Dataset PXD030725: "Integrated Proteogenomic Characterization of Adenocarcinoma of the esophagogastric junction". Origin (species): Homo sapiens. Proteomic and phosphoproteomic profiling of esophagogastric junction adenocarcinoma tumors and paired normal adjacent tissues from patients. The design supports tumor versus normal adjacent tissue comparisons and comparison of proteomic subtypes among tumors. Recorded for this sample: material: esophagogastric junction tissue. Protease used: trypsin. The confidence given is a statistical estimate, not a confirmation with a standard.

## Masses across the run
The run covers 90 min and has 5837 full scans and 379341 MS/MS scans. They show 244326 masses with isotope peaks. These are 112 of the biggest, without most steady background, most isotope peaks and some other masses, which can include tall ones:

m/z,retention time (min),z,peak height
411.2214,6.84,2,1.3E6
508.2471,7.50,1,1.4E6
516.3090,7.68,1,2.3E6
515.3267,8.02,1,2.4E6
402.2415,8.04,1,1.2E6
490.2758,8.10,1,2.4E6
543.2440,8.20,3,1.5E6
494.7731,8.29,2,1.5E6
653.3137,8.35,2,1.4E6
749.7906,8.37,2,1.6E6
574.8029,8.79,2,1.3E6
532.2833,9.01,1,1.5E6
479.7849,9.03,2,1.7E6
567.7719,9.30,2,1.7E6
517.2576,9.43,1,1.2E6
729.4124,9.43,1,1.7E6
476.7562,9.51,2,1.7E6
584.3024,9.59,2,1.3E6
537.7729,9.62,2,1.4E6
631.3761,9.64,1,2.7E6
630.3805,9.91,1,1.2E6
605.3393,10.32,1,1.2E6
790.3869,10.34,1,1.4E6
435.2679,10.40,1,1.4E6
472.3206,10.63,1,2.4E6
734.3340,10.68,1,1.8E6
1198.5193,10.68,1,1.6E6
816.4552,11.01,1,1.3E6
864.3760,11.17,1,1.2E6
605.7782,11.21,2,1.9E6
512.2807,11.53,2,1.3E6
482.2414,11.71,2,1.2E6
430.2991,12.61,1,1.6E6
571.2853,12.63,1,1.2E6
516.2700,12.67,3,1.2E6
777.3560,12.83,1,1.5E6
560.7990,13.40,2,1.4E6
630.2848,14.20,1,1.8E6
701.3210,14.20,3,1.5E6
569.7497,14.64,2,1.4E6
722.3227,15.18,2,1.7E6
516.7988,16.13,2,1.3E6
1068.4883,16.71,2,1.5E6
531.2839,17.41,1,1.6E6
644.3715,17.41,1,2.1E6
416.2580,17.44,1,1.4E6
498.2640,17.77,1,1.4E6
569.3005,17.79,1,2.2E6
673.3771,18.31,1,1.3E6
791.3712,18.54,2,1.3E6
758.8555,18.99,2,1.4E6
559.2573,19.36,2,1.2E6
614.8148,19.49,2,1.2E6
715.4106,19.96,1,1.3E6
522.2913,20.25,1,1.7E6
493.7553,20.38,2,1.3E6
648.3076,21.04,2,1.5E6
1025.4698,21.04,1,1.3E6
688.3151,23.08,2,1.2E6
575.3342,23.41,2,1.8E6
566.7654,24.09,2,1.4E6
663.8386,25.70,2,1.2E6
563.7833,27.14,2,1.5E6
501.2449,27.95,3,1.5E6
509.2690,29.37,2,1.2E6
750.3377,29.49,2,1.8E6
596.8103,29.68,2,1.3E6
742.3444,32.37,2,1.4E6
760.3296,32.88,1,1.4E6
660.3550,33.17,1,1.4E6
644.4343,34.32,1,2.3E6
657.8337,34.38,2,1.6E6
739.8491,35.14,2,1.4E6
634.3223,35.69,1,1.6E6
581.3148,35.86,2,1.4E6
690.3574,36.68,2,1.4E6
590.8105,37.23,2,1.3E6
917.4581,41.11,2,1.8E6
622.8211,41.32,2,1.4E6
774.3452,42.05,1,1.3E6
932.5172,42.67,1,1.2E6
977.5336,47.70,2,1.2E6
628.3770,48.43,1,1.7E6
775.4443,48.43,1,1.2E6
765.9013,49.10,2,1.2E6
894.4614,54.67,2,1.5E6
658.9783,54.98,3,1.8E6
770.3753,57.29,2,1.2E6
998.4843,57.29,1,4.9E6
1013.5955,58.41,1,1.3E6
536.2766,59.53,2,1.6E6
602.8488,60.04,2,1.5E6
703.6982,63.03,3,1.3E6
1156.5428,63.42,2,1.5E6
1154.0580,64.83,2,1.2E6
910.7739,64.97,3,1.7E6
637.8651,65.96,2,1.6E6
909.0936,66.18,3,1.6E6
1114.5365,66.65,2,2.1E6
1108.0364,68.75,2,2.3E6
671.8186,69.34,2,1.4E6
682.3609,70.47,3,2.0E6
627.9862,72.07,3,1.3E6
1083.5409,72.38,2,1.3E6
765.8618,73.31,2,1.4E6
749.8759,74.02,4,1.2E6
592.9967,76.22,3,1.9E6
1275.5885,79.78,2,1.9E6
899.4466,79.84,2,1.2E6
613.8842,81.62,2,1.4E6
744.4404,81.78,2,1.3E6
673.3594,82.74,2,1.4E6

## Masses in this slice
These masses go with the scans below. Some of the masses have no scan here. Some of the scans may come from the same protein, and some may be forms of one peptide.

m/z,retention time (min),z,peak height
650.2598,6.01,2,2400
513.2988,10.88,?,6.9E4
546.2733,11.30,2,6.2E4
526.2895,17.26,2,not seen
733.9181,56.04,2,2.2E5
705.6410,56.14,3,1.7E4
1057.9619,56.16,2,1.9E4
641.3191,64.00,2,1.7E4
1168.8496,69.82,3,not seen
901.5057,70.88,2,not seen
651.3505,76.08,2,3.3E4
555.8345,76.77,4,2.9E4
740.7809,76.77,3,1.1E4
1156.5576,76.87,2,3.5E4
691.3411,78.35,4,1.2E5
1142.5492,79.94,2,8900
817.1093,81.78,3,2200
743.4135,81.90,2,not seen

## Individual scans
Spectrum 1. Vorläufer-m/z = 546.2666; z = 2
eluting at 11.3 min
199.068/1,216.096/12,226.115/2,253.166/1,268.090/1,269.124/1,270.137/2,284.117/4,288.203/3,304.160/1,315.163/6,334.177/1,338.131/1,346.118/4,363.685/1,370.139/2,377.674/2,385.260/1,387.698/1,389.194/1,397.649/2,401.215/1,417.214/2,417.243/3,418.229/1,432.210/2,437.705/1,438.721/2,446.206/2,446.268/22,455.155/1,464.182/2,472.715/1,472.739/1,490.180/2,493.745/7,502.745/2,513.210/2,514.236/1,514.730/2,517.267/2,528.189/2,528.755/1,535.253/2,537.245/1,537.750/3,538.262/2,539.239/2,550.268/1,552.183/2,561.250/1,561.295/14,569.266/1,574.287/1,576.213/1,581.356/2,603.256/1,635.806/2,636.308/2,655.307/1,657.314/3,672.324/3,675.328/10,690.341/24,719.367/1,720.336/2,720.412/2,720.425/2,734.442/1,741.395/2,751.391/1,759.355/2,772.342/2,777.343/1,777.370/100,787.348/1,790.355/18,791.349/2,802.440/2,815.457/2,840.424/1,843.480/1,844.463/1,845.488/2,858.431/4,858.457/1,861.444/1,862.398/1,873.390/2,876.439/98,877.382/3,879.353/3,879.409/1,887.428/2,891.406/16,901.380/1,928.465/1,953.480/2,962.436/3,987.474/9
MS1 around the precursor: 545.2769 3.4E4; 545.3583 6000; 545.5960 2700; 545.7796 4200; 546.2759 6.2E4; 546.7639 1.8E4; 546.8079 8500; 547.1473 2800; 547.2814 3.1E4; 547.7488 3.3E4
Sequences that fit:
* SQVSEDGTLR	very strong
Source protein: Protein HID1 (HID1, Q8IV36)
Matched peaks:
199.068  b2-NH3
216.096  b2
288.203  y2
315.163  b3
389.194  y7 2+
438.721  y8 2+
446.268  y4
493.745  y9-H2O 2+
502.745  y9 2+
537.750  parent-NH3 2+
561.295  y5
672.324  y6-H2O
690.341  y6
759.355  y7-H2O
777.370  y7
858.431  y8-H2O
876.439  y8
987.474  y9-NH3

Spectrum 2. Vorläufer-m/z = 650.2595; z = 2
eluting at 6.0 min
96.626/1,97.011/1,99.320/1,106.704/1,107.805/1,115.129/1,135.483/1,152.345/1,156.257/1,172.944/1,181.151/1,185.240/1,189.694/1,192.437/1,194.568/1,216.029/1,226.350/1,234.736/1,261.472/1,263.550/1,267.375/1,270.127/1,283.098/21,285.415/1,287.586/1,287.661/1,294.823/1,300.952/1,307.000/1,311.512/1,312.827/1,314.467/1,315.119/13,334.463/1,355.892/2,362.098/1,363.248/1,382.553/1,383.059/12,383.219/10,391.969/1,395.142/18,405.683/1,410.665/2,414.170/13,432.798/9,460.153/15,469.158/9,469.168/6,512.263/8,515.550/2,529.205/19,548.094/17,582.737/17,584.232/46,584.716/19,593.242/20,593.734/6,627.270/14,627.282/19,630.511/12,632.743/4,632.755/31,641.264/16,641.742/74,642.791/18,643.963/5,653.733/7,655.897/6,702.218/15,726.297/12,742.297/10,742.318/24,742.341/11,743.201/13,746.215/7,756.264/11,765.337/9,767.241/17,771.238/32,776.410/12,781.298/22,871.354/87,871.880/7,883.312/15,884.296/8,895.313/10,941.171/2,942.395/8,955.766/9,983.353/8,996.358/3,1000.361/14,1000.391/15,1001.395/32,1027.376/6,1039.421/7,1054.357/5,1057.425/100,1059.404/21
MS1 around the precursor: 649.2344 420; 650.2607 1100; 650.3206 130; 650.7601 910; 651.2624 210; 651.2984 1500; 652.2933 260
Sequences that fit:
* GGQGEEDDEHAR	very strong
Source protein: Protein HID1 (HID1, Q8IV36)
Matched peaks:
283.098  b4-NH3
383.219  y3
512.263  y4
529.205  y9 2+
584.232  y10-H2O 2+
593.242  y10 2+
627.282  y5
641.264  parent-H2O 2+
641.742  parent-NH3 2+
742.318  y6
771.238  b8-NH3
871.354  y7
983.353  y8-NH3
1000.391  y8
1039.421  y9-H2O
1054.357  b10
1057.425  y9

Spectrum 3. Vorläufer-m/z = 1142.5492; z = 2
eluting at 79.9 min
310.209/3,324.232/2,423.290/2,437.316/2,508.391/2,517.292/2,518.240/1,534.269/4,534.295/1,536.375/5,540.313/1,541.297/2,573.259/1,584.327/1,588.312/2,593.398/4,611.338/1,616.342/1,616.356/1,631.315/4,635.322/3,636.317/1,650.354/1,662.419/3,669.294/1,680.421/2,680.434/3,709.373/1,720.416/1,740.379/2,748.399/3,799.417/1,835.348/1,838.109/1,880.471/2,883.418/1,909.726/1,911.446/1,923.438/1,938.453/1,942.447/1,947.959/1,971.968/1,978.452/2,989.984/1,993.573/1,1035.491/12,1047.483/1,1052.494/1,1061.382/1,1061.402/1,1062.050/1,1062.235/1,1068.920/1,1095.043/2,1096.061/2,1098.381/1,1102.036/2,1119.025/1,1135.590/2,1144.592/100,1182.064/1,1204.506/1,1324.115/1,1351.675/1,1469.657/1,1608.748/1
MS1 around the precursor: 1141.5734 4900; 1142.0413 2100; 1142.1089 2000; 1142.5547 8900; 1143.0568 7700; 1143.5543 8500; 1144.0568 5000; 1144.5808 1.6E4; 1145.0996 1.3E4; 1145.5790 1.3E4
Sequences that fit:
* TLPEVAEC[Carbamidomethyl]FDEITYVELQK	strong
Source protein: Heterogeneous nuclear ribonucleoprotein U (HNRNPU, Q00839)
Matched peaks:
517.292  y4
540.313  b5
611.338  b6
616.356  y5
740.379  b7
880.471  y7
978.452  y16-NH3 2+
993.573  y8
1035.491  y17 2+
1047.483  b9

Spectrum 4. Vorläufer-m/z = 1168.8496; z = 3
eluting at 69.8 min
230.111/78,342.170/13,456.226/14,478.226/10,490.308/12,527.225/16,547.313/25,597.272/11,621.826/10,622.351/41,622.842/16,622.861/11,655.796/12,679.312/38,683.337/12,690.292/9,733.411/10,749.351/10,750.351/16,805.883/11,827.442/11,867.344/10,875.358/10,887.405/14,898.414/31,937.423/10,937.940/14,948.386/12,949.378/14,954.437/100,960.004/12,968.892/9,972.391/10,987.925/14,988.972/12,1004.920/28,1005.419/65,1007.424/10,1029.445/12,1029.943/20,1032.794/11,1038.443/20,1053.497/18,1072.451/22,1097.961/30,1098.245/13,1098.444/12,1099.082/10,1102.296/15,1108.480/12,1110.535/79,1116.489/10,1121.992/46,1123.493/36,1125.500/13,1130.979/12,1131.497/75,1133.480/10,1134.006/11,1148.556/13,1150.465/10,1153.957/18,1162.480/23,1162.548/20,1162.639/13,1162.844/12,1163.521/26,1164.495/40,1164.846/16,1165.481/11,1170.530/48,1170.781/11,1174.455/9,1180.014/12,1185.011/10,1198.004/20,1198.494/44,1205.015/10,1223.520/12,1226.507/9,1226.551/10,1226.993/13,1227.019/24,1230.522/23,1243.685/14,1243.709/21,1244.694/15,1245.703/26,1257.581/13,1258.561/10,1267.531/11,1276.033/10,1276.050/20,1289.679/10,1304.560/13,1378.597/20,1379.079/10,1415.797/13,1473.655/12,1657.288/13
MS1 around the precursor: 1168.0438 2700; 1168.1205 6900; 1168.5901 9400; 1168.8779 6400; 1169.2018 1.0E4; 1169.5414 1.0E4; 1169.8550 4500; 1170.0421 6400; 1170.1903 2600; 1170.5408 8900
Sequences that fit:
* STVDSAEDVHSLDSC[Carbamidomethyl]EYIWEAGVGFAHSPQPN	strong
Source protein: Protein HID1 (HID1, Q8IV36)
Matched peaks:
230.111  y2
679.312  y6
690.292  b7
750.351  y7
937.423  y9-NH3
948.386  b17 2+
954.437  y9
1004.920  b18 2+
1005.419  b18 2+ isotope
1053.497  y10
1097.961  b19 2+
1110.535  y11
1123.493  y20-H2O 2+
1162.480  b20 2+
1162.844  parent-H2O 3+
1180.014  y21-H2O 2+
1198.004  b21 2+
1223.520  y22-H2O 2+
1226.507  b22 2+
1227.019  b22 2+ isotope
1276.050  b23 2+
1304.560  b24 2+

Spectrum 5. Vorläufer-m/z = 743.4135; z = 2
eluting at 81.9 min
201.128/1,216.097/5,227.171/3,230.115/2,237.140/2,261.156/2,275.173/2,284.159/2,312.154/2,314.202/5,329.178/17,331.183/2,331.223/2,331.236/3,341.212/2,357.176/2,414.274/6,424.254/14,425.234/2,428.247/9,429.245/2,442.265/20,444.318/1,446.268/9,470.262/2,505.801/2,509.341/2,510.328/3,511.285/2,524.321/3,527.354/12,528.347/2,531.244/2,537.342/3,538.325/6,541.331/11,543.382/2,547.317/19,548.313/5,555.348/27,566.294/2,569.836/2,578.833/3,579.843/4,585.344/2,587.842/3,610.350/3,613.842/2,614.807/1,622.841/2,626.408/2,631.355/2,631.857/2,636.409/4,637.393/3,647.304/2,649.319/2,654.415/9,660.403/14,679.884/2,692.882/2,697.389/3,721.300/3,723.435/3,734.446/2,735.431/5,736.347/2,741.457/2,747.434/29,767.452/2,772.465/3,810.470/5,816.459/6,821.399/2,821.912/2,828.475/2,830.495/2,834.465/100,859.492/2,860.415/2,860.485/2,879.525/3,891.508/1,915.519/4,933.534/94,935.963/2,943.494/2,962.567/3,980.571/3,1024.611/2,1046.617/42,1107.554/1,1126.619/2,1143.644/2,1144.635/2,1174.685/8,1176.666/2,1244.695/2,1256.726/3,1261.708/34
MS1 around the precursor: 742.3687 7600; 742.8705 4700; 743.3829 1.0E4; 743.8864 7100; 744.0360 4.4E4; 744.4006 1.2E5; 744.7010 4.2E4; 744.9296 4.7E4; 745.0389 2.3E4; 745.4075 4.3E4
Sequences that fit:
* LLSNPLLQTYLPN	very weak
Source protein: Protein HID1 (HID1, Q8IV36), if the peptide is right
Matched peaks:
227.171  b2
230.115  y2
314.202  b3
428.247  b4
734.446  b7-NH3
879.525  b8
962.567  b9-H2O
980.571  b9
1126.619  b10-NH3
1143.644  b10
1256.726  b11

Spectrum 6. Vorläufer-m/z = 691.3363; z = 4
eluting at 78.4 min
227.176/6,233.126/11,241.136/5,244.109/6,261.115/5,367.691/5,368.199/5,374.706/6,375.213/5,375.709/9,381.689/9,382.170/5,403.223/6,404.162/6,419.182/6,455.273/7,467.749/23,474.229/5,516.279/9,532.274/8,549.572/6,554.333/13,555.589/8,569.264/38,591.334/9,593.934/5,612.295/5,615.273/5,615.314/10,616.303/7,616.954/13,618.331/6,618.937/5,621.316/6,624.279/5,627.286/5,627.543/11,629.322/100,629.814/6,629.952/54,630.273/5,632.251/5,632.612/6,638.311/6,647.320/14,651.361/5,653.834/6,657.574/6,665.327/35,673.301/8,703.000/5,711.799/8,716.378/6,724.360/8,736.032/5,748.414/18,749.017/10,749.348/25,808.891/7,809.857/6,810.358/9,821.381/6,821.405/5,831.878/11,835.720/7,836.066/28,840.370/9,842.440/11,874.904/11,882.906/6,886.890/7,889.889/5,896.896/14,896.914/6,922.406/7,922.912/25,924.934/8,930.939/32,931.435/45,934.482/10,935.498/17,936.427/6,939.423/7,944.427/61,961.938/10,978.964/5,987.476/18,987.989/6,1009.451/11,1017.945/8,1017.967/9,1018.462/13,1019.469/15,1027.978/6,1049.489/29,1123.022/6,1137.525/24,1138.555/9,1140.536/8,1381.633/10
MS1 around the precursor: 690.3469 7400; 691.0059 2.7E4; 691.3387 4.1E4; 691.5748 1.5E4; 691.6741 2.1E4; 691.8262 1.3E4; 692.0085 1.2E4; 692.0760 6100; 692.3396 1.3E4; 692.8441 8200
Sequences that fit:
* EKPYFPIPEEYTFIQNVPLEDR and a potassium ion in place of a proton (+37.956 Da), position not fixed by the fragments	strong
Source protein: Heterogeneous nuclear ribonucleoprotein U (HNRNPU, Q00839)
Matched peaks:
381.689  b6 2+
419.182  y3
532.274  y4
612.295  y5-NH3
618.331  int. PYFPI
629.322  y5
647.320  b5-H2O
665.327  b5
840.370  b13 2+
842.440  y7
886.890  y14-H2O 2+
896.914  b14 2+
944.427  y15 2+
1009.451  b16-NH3 2+
1017.967  b16 2+
1018.462  b16 2+ isotope
1049.489  y17 2+
1123.022  y18 2+

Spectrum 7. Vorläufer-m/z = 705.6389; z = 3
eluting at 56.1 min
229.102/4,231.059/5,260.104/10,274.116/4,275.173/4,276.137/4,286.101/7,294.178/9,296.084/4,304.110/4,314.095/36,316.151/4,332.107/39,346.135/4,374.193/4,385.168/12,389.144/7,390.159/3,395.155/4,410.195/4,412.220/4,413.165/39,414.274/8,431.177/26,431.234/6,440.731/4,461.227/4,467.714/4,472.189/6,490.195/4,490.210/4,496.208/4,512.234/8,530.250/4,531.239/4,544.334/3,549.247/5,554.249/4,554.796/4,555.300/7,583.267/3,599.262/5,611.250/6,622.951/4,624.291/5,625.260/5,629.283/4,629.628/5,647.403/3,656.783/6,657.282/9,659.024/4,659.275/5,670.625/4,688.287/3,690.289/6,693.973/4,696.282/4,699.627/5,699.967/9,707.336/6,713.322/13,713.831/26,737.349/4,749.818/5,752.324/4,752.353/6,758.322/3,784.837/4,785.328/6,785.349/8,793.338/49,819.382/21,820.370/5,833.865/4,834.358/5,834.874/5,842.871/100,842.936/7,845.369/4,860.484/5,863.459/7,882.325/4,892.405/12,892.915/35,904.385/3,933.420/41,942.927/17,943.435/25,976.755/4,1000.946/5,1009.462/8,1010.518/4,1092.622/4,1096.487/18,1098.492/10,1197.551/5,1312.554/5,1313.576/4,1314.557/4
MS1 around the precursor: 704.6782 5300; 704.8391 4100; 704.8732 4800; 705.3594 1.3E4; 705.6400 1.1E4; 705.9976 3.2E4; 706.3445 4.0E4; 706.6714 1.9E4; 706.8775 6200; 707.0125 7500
Sequences that fit:
* DDTVVC[Carbamidomethyl]LDTYNC[Carbamidomethyl]DLHFK	very strong
Source protein: Heterogeneous nuclear ribonucleoprotein U (HNRNPU, Q00839)
Matched peaks:
231.059  b2
260.104  int. VC[Carbamidomethyl]
294.178  y2
304.110  a3
314.095  b3-H2O
316.151  int. DTV
332.107  b3
389.144  int. C[Carbamidomethyl]LD
410.195  y6 2+
413.165  b4-H2O
431.177  b4
431.234  y3
490.195  int. C[Carbamidomethyl]LDT
512.234  b5-H2O
530.250  b5
544.334  y4
599.262  y9 2+
656.783  y10 2+
657.282  y10 2+ isotope
690.289  b6
699.627  parent-H2O 3+
699.967  parent-NH3 3+
713.322  y11 2+
784.837  y12-NH3 2+
785.349  b7-H2O
793.338  y12 2+
819.382  y6
833.865  y13-H2O 2+
834.358  y13-NH3 2+
842.871  y13 2+
892.405  y14 2+
933.420  y7
942.927  y15 2+
943.435  y15 2+ isotope
1096.487  y8
1197.551  y9
1312.554  y10

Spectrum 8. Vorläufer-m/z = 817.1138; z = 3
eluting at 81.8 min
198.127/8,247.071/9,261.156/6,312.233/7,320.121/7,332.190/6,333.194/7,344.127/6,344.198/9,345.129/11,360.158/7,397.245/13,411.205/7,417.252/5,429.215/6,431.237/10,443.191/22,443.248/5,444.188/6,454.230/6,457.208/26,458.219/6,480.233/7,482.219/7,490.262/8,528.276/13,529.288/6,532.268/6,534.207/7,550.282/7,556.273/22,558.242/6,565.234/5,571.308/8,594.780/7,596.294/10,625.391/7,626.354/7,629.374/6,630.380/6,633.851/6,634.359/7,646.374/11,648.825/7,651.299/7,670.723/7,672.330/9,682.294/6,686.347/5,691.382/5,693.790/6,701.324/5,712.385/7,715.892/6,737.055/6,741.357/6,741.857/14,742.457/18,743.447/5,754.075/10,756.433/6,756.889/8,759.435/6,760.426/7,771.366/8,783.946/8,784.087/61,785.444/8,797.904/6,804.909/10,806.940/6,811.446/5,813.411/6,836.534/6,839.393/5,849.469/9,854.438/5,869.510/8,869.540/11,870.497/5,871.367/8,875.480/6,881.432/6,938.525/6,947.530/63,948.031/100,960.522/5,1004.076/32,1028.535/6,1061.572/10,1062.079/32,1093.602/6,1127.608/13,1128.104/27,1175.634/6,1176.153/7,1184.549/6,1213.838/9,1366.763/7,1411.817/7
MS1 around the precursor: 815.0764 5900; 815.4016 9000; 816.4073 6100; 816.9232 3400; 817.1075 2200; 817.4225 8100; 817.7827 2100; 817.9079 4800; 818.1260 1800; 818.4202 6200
Sequences that fit:
* VPMDIPVFTGTHADLLIVVFHK	very strong
Source protein: Protein HID1 (HID1, Q8IV36)
Matched peaks:
344.127  int. PMD
360.158  int. MDI
431.237  y3
443.191  b4
457.208  int. PMDI
556.273  b5
629.374  y5
646.374  y11 2+
741.357  b14 2+
742.457  y6
784.087  y21 3+
797.904  b15 2+
811.446  parent-NH3 3+
849.469  y15 2+
854.438  b16 2+
938.525  y17-H2O 2+
947.530  y17 2+
948.031  y17 2+ isotope
960.522  b18 2+
1004.076  y18 2+
1061.572  y19 2+
1175.634  y21 2+

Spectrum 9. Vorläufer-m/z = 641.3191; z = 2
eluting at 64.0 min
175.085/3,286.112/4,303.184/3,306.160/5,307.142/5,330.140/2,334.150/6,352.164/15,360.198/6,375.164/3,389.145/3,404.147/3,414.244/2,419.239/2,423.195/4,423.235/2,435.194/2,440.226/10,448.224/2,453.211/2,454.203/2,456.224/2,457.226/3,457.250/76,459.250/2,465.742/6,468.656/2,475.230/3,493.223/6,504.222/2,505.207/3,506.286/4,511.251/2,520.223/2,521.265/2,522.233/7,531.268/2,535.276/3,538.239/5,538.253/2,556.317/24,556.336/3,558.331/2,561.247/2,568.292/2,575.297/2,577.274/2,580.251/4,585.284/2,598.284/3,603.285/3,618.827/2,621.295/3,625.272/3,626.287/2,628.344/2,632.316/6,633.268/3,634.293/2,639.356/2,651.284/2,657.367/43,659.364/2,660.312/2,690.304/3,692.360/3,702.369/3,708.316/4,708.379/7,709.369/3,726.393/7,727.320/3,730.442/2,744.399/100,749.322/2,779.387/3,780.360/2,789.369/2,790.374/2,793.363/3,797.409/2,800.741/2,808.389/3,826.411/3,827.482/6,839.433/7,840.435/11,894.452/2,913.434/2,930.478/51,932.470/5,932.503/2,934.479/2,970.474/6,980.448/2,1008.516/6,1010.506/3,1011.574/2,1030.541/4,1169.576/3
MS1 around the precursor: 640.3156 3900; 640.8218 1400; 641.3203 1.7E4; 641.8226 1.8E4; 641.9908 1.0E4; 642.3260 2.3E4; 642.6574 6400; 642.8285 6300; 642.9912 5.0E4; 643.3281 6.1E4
Sequences that fit:
* GFFWSTVPGAGR	very strong
Source protein: Protein HID1 (HID1, Q8IV36)
Matched peaks:
334.150  b3-H2O
352.164  b3
360.198  y4
375.164  int. WST
440.226  y5-NH3
457.226  y9-NH3 2+
457.250  y5
465.742  y9 2+
522.233  int. FWST
538.239  b4
556.317  y6
625.272  b5
632.316  parent-H2O 2+
639.356  y7-H2O
657.367  y7
708.316  b6-H2O
726.393  y8-H2O
744.399  y8
930.478  y9

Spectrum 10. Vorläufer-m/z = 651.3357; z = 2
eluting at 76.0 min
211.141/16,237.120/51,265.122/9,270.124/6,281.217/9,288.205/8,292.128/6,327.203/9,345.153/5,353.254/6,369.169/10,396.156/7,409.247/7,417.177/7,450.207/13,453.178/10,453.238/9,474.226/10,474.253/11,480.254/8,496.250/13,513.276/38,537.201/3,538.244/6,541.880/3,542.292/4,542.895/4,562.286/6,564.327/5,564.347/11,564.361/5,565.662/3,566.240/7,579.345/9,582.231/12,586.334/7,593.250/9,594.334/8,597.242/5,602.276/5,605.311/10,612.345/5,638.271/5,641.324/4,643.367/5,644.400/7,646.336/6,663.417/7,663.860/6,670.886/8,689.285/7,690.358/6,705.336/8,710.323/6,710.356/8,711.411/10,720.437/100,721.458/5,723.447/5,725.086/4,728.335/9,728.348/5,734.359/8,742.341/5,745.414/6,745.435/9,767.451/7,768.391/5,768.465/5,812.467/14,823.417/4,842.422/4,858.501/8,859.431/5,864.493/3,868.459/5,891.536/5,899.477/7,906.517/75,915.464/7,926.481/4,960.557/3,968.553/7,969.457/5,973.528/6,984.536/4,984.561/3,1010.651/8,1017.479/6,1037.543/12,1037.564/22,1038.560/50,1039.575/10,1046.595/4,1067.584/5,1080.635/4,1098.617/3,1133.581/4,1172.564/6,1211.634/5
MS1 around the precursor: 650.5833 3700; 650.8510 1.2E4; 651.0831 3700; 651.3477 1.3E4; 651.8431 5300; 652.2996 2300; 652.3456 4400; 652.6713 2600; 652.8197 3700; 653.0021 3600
Sequences that fit:
* TYMWGVIYLR	very strong
Source protein: Protein HID1 (HID1, Q8IV36)
Matched peaks:
237.120  a2
265.122  b2
288.205  y2
396.156  b3
564.347  y4
582.231  b4
663.417  y5
720.437  y6
906.517  y7
1037.564  y8

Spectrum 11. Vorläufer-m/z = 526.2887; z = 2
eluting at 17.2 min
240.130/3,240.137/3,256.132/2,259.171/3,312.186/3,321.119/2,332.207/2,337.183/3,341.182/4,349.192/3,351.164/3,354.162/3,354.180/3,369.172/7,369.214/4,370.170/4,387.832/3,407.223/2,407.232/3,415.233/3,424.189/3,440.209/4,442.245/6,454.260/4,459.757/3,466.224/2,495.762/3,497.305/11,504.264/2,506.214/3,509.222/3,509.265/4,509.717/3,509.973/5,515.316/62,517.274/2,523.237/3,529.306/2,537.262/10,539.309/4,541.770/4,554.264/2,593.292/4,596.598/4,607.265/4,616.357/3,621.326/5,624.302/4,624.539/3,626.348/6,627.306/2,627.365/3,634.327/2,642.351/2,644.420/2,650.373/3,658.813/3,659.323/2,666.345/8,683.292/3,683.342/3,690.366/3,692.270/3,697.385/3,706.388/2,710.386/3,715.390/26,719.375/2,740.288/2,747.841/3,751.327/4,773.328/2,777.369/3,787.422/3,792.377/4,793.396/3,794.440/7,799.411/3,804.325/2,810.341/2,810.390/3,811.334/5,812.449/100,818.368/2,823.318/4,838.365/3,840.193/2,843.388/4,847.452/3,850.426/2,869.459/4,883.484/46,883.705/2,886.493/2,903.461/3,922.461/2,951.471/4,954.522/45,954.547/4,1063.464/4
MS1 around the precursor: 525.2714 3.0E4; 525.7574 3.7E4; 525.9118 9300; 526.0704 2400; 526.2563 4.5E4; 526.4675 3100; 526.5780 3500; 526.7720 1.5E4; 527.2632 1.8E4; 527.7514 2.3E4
Sequences that fit:
* PAAPAEPGTLK	very strong
Source protein: Protein HID1 (HID1, Q8IV36)
Matched peaks:
240.137  b3
337.183  b4
349.192  y7-H2O 2+
369.172  int. APAE
369.214  int. PGTL
442.245  y9 2+
497.305  y5-H2O
509.265  a6
515.316  y5
537.262  b6
626.348  y6-H2O
634.327  b7
697.385  y7-H2O
715.390  y7
792.377  b9
794.440  y8-H2O
812.449  y8
883.484  y9
954.522  y10

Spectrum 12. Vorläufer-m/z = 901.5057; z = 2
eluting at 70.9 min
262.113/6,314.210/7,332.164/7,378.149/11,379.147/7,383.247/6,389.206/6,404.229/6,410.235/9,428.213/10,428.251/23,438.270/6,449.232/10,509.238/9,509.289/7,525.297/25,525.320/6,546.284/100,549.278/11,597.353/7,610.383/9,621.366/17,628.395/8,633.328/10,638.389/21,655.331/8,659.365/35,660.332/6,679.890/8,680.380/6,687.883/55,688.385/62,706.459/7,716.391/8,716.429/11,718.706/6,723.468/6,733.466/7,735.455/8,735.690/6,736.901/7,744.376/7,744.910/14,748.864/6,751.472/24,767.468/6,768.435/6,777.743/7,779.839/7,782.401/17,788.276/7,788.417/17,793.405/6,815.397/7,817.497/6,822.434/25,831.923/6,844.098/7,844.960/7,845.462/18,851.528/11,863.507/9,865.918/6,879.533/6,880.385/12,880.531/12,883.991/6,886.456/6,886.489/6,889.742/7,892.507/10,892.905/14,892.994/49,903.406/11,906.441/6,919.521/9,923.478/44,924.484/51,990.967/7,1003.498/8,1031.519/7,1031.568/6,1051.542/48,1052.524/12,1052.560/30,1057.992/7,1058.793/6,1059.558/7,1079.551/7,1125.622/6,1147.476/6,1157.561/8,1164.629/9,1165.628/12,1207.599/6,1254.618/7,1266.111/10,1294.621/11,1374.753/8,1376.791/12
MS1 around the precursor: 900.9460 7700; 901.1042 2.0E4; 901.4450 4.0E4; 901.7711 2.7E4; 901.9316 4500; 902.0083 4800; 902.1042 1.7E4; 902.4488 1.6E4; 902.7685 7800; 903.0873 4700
Sequences that fit:
* LLSNPLLQTYLPNSTK	very strong
Source protein: Protein HID1 (HID1, Q8IV36)
Matched peaks:
314.210  b3
410.235  b4-H2O
428.251  b4
438.270  int. NPLL
449.232  y4
525.297  b5
546.284  y5
621.366  b6-NH3
638.389  b6
659.365  y6
687.883  y12 2+
688.385  y12 2+ isotope
716.391  int. PLLQTY
733.466  b7-H2O
744.910  y13 2+
751.472  b7
788.417  y14 2+
822.434  y7
844.960  y15 2+
851.528  a8
879.533  b8
892.507  parent-H2O 2+
892.994  parent-NH3 2+
906.441  y8-NH3
923.478  y8
924.484  y8 isotope
1051.542  y9
1125.622  b10-H2O
1164.629  y10
1165.628  y10 isotope
1374.753  y12

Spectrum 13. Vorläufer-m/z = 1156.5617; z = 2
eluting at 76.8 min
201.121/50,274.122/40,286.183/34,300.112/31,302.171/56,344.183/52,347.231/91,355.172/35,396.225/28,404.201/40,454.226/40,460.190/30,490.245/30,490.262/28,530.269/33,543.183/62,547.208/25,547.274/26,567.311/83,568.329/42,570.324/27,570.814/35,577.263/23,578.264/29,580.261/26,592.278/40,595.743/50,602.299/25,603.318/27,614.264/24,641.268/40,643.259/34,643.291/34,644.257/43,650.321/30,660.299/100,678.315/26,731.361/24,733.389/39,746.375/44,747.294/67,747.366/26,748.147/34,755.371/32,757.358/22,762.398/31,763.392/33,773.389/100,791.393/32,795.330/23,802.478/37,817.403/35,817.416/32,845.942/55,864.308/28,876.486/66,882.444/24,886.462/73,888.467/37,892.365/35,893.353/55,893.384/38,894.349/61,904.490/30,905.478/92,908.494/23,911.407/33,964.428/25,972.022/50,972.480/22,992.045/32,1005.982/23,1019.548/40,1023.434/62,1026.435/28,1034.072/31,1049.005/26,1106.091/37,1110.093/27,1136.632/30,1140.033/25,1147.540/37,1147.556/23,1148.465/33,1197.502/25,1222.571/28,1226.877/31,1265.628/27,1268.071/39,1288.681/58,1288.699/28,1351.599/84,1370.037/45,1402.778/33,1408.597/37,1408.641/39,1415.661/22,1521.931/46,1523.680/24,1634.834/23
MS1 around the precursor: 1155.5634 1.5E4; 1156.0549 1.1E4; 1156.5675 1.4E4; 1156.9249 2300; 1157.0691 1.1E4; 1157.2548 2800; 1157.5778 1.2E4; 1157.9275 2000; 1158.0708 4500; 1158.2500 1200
Sequences that fit:
* SLTTSGMLLGEEEFSYGYSLK	very strong
Source protein: Heterogeneous nuclear ribonucleoprotein U (HNRNPU, Q00839)
Matched peaks:
201.121  b2
302.171  b3
347.231  y3
490.245  b5
547.274  b6
567.311  y5
650.321  a7
660.299  b7-H2O
678.315  b7
773.389  b8-H2O
791.393  b8
817.403  y7
876.486  a9
886.462  b9-H2O
904.490  b9
1005.982  y18 2+
1147.556  parent-H2O 2+
1222.571  y10
1351.599  y11
1408.641  y12

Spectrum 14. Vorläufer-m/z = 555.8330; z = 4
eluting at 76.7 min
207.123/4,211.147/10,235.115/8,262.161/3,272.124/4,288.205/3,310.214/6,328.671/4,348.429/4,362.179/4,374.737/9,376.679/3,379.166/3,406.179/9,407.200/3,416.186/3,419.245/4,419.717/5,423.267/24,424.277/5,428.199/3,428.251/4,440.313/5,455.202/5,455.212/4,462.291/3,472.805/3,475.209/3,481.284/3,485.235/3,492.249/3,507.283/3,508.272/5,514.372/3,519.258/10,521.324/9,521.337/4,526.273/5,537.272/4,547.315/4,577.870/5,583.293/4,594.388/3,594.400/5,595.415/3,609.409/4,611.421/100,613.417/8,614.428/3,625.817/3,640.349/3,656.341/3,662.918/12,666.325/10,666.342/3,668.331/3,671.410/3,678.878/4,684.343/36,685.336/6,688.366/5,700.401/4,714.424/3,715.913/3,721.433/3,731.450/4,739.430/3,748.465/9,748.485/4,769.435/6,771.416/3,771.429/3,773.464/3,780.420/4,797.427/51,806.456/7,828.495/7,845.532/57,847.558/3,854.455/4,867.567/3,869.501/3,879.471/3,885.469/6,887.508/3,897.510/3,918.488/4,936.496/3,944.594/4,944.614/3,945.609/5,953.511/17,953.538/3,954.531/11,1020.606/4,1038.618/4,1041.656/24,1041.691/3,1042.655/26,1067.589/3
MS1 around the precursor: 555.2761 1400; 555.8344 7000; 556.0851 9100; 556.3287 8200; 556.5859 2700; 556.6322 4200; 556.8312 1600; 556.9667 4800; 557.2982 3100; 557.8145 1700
Sequences that fit:
* FLQHGTLVGLLPVPHPILIR	very strong
Source protein: Protein HID1 (HID1, Q8IV36)
Matched peaks:
288.205  y2
310.214  int. LPV
423.267  y7 2+
472.805  y8 2+
508.272  b4-H2O
514.372  y4
521.337  y9 2+
526.273  b4
577.870  y10 2+
583.293  b5
594.400  y5-NH3
611.421  y5
662.918  y12 2+
666.342  b6-H2O
684.343  b6
731.450  y6-NH3
748.485  y6
769.435  a7
797.427  b7
828.495  y7-NH3
845.532  y7
879.471  b8-NH3
936.496  b9-NH3
944.614  y8
953.511  b9
1041.656  y9
1042.655  y9 isotope

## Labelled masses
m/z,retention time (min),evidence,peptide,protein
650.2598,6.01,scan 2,GGQGEEDDEHAR,HID1
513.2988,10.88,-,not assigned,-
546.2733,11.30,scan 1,SQVSEDGTLR,HID1
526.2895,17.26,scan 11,PAAPAEPGTLK,HID1
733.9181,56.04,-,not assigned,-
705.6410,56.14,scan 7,DDTVVC[Carbamidomethyl]LDTYNC[Carbamidomethyl]DLHFK,HNRNPU
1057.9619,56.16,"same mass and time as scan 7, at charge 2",DDTVVC[Carbamidomethyl]LDTYNC[Carbamidomethyl]DLHFK,HNRNPU
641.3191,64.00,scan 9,GFFWSTVPGAGR,HID1
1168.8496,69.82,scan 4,STVDSAEDVHSLDSC[Carbamidomethyl]EYIWEAGVGFAHSPQPN,HID1
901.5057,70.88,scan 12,LLSNPLLQTYLPNSTK,HID1
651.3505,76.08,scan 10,TYMWGVIYLR,HID1
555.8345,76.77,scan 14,FLQHGTLVGLLPVPHPILIR,HID1
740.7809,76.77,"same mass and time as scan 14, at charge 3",FLQHGTLVGLLPVPHPILIR,HID1
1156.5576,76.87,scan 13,SLTTSGMLLGEEEFSYGYSLK,HNRNPU
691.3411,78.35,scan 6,"EKPYFPIPEEYTFIQNVPLEDR plus a potassium ion in place of a proton (+37.956 Da), site not determined",HNRNPU
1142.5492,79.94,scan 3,TLPEVAEC[Carbamidomethyl]FDEITYVELQK,HNRNPU
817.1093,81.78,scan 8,VPMDIPVFTGTHADLLIVVFHK,HID1
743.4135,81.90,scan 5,LLSNPLLQTYLPN (only a guess),"HID1, if the peptide is right"

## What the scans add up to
- Scans 1, 2, 4, 8, 9, 10, 11, 12 and 14: 9 peptides of Protein HID1 (HID1, Q8IV36). These scans cover residues 116-139, 166-197, 348-363, 447-468, 604-614, 630-639, 726-745 and 759-768 of its 788 residues. Scan 5 may belong here too.
- Scans 3, 6, 7 and 13: 4 peptides of Heterogeneous nuclear ribonucleoprotein U (HNRNPU, Q00839). These scans cover residues 284-300, 364-384, 463-484 and 641-659 of its 825 residues.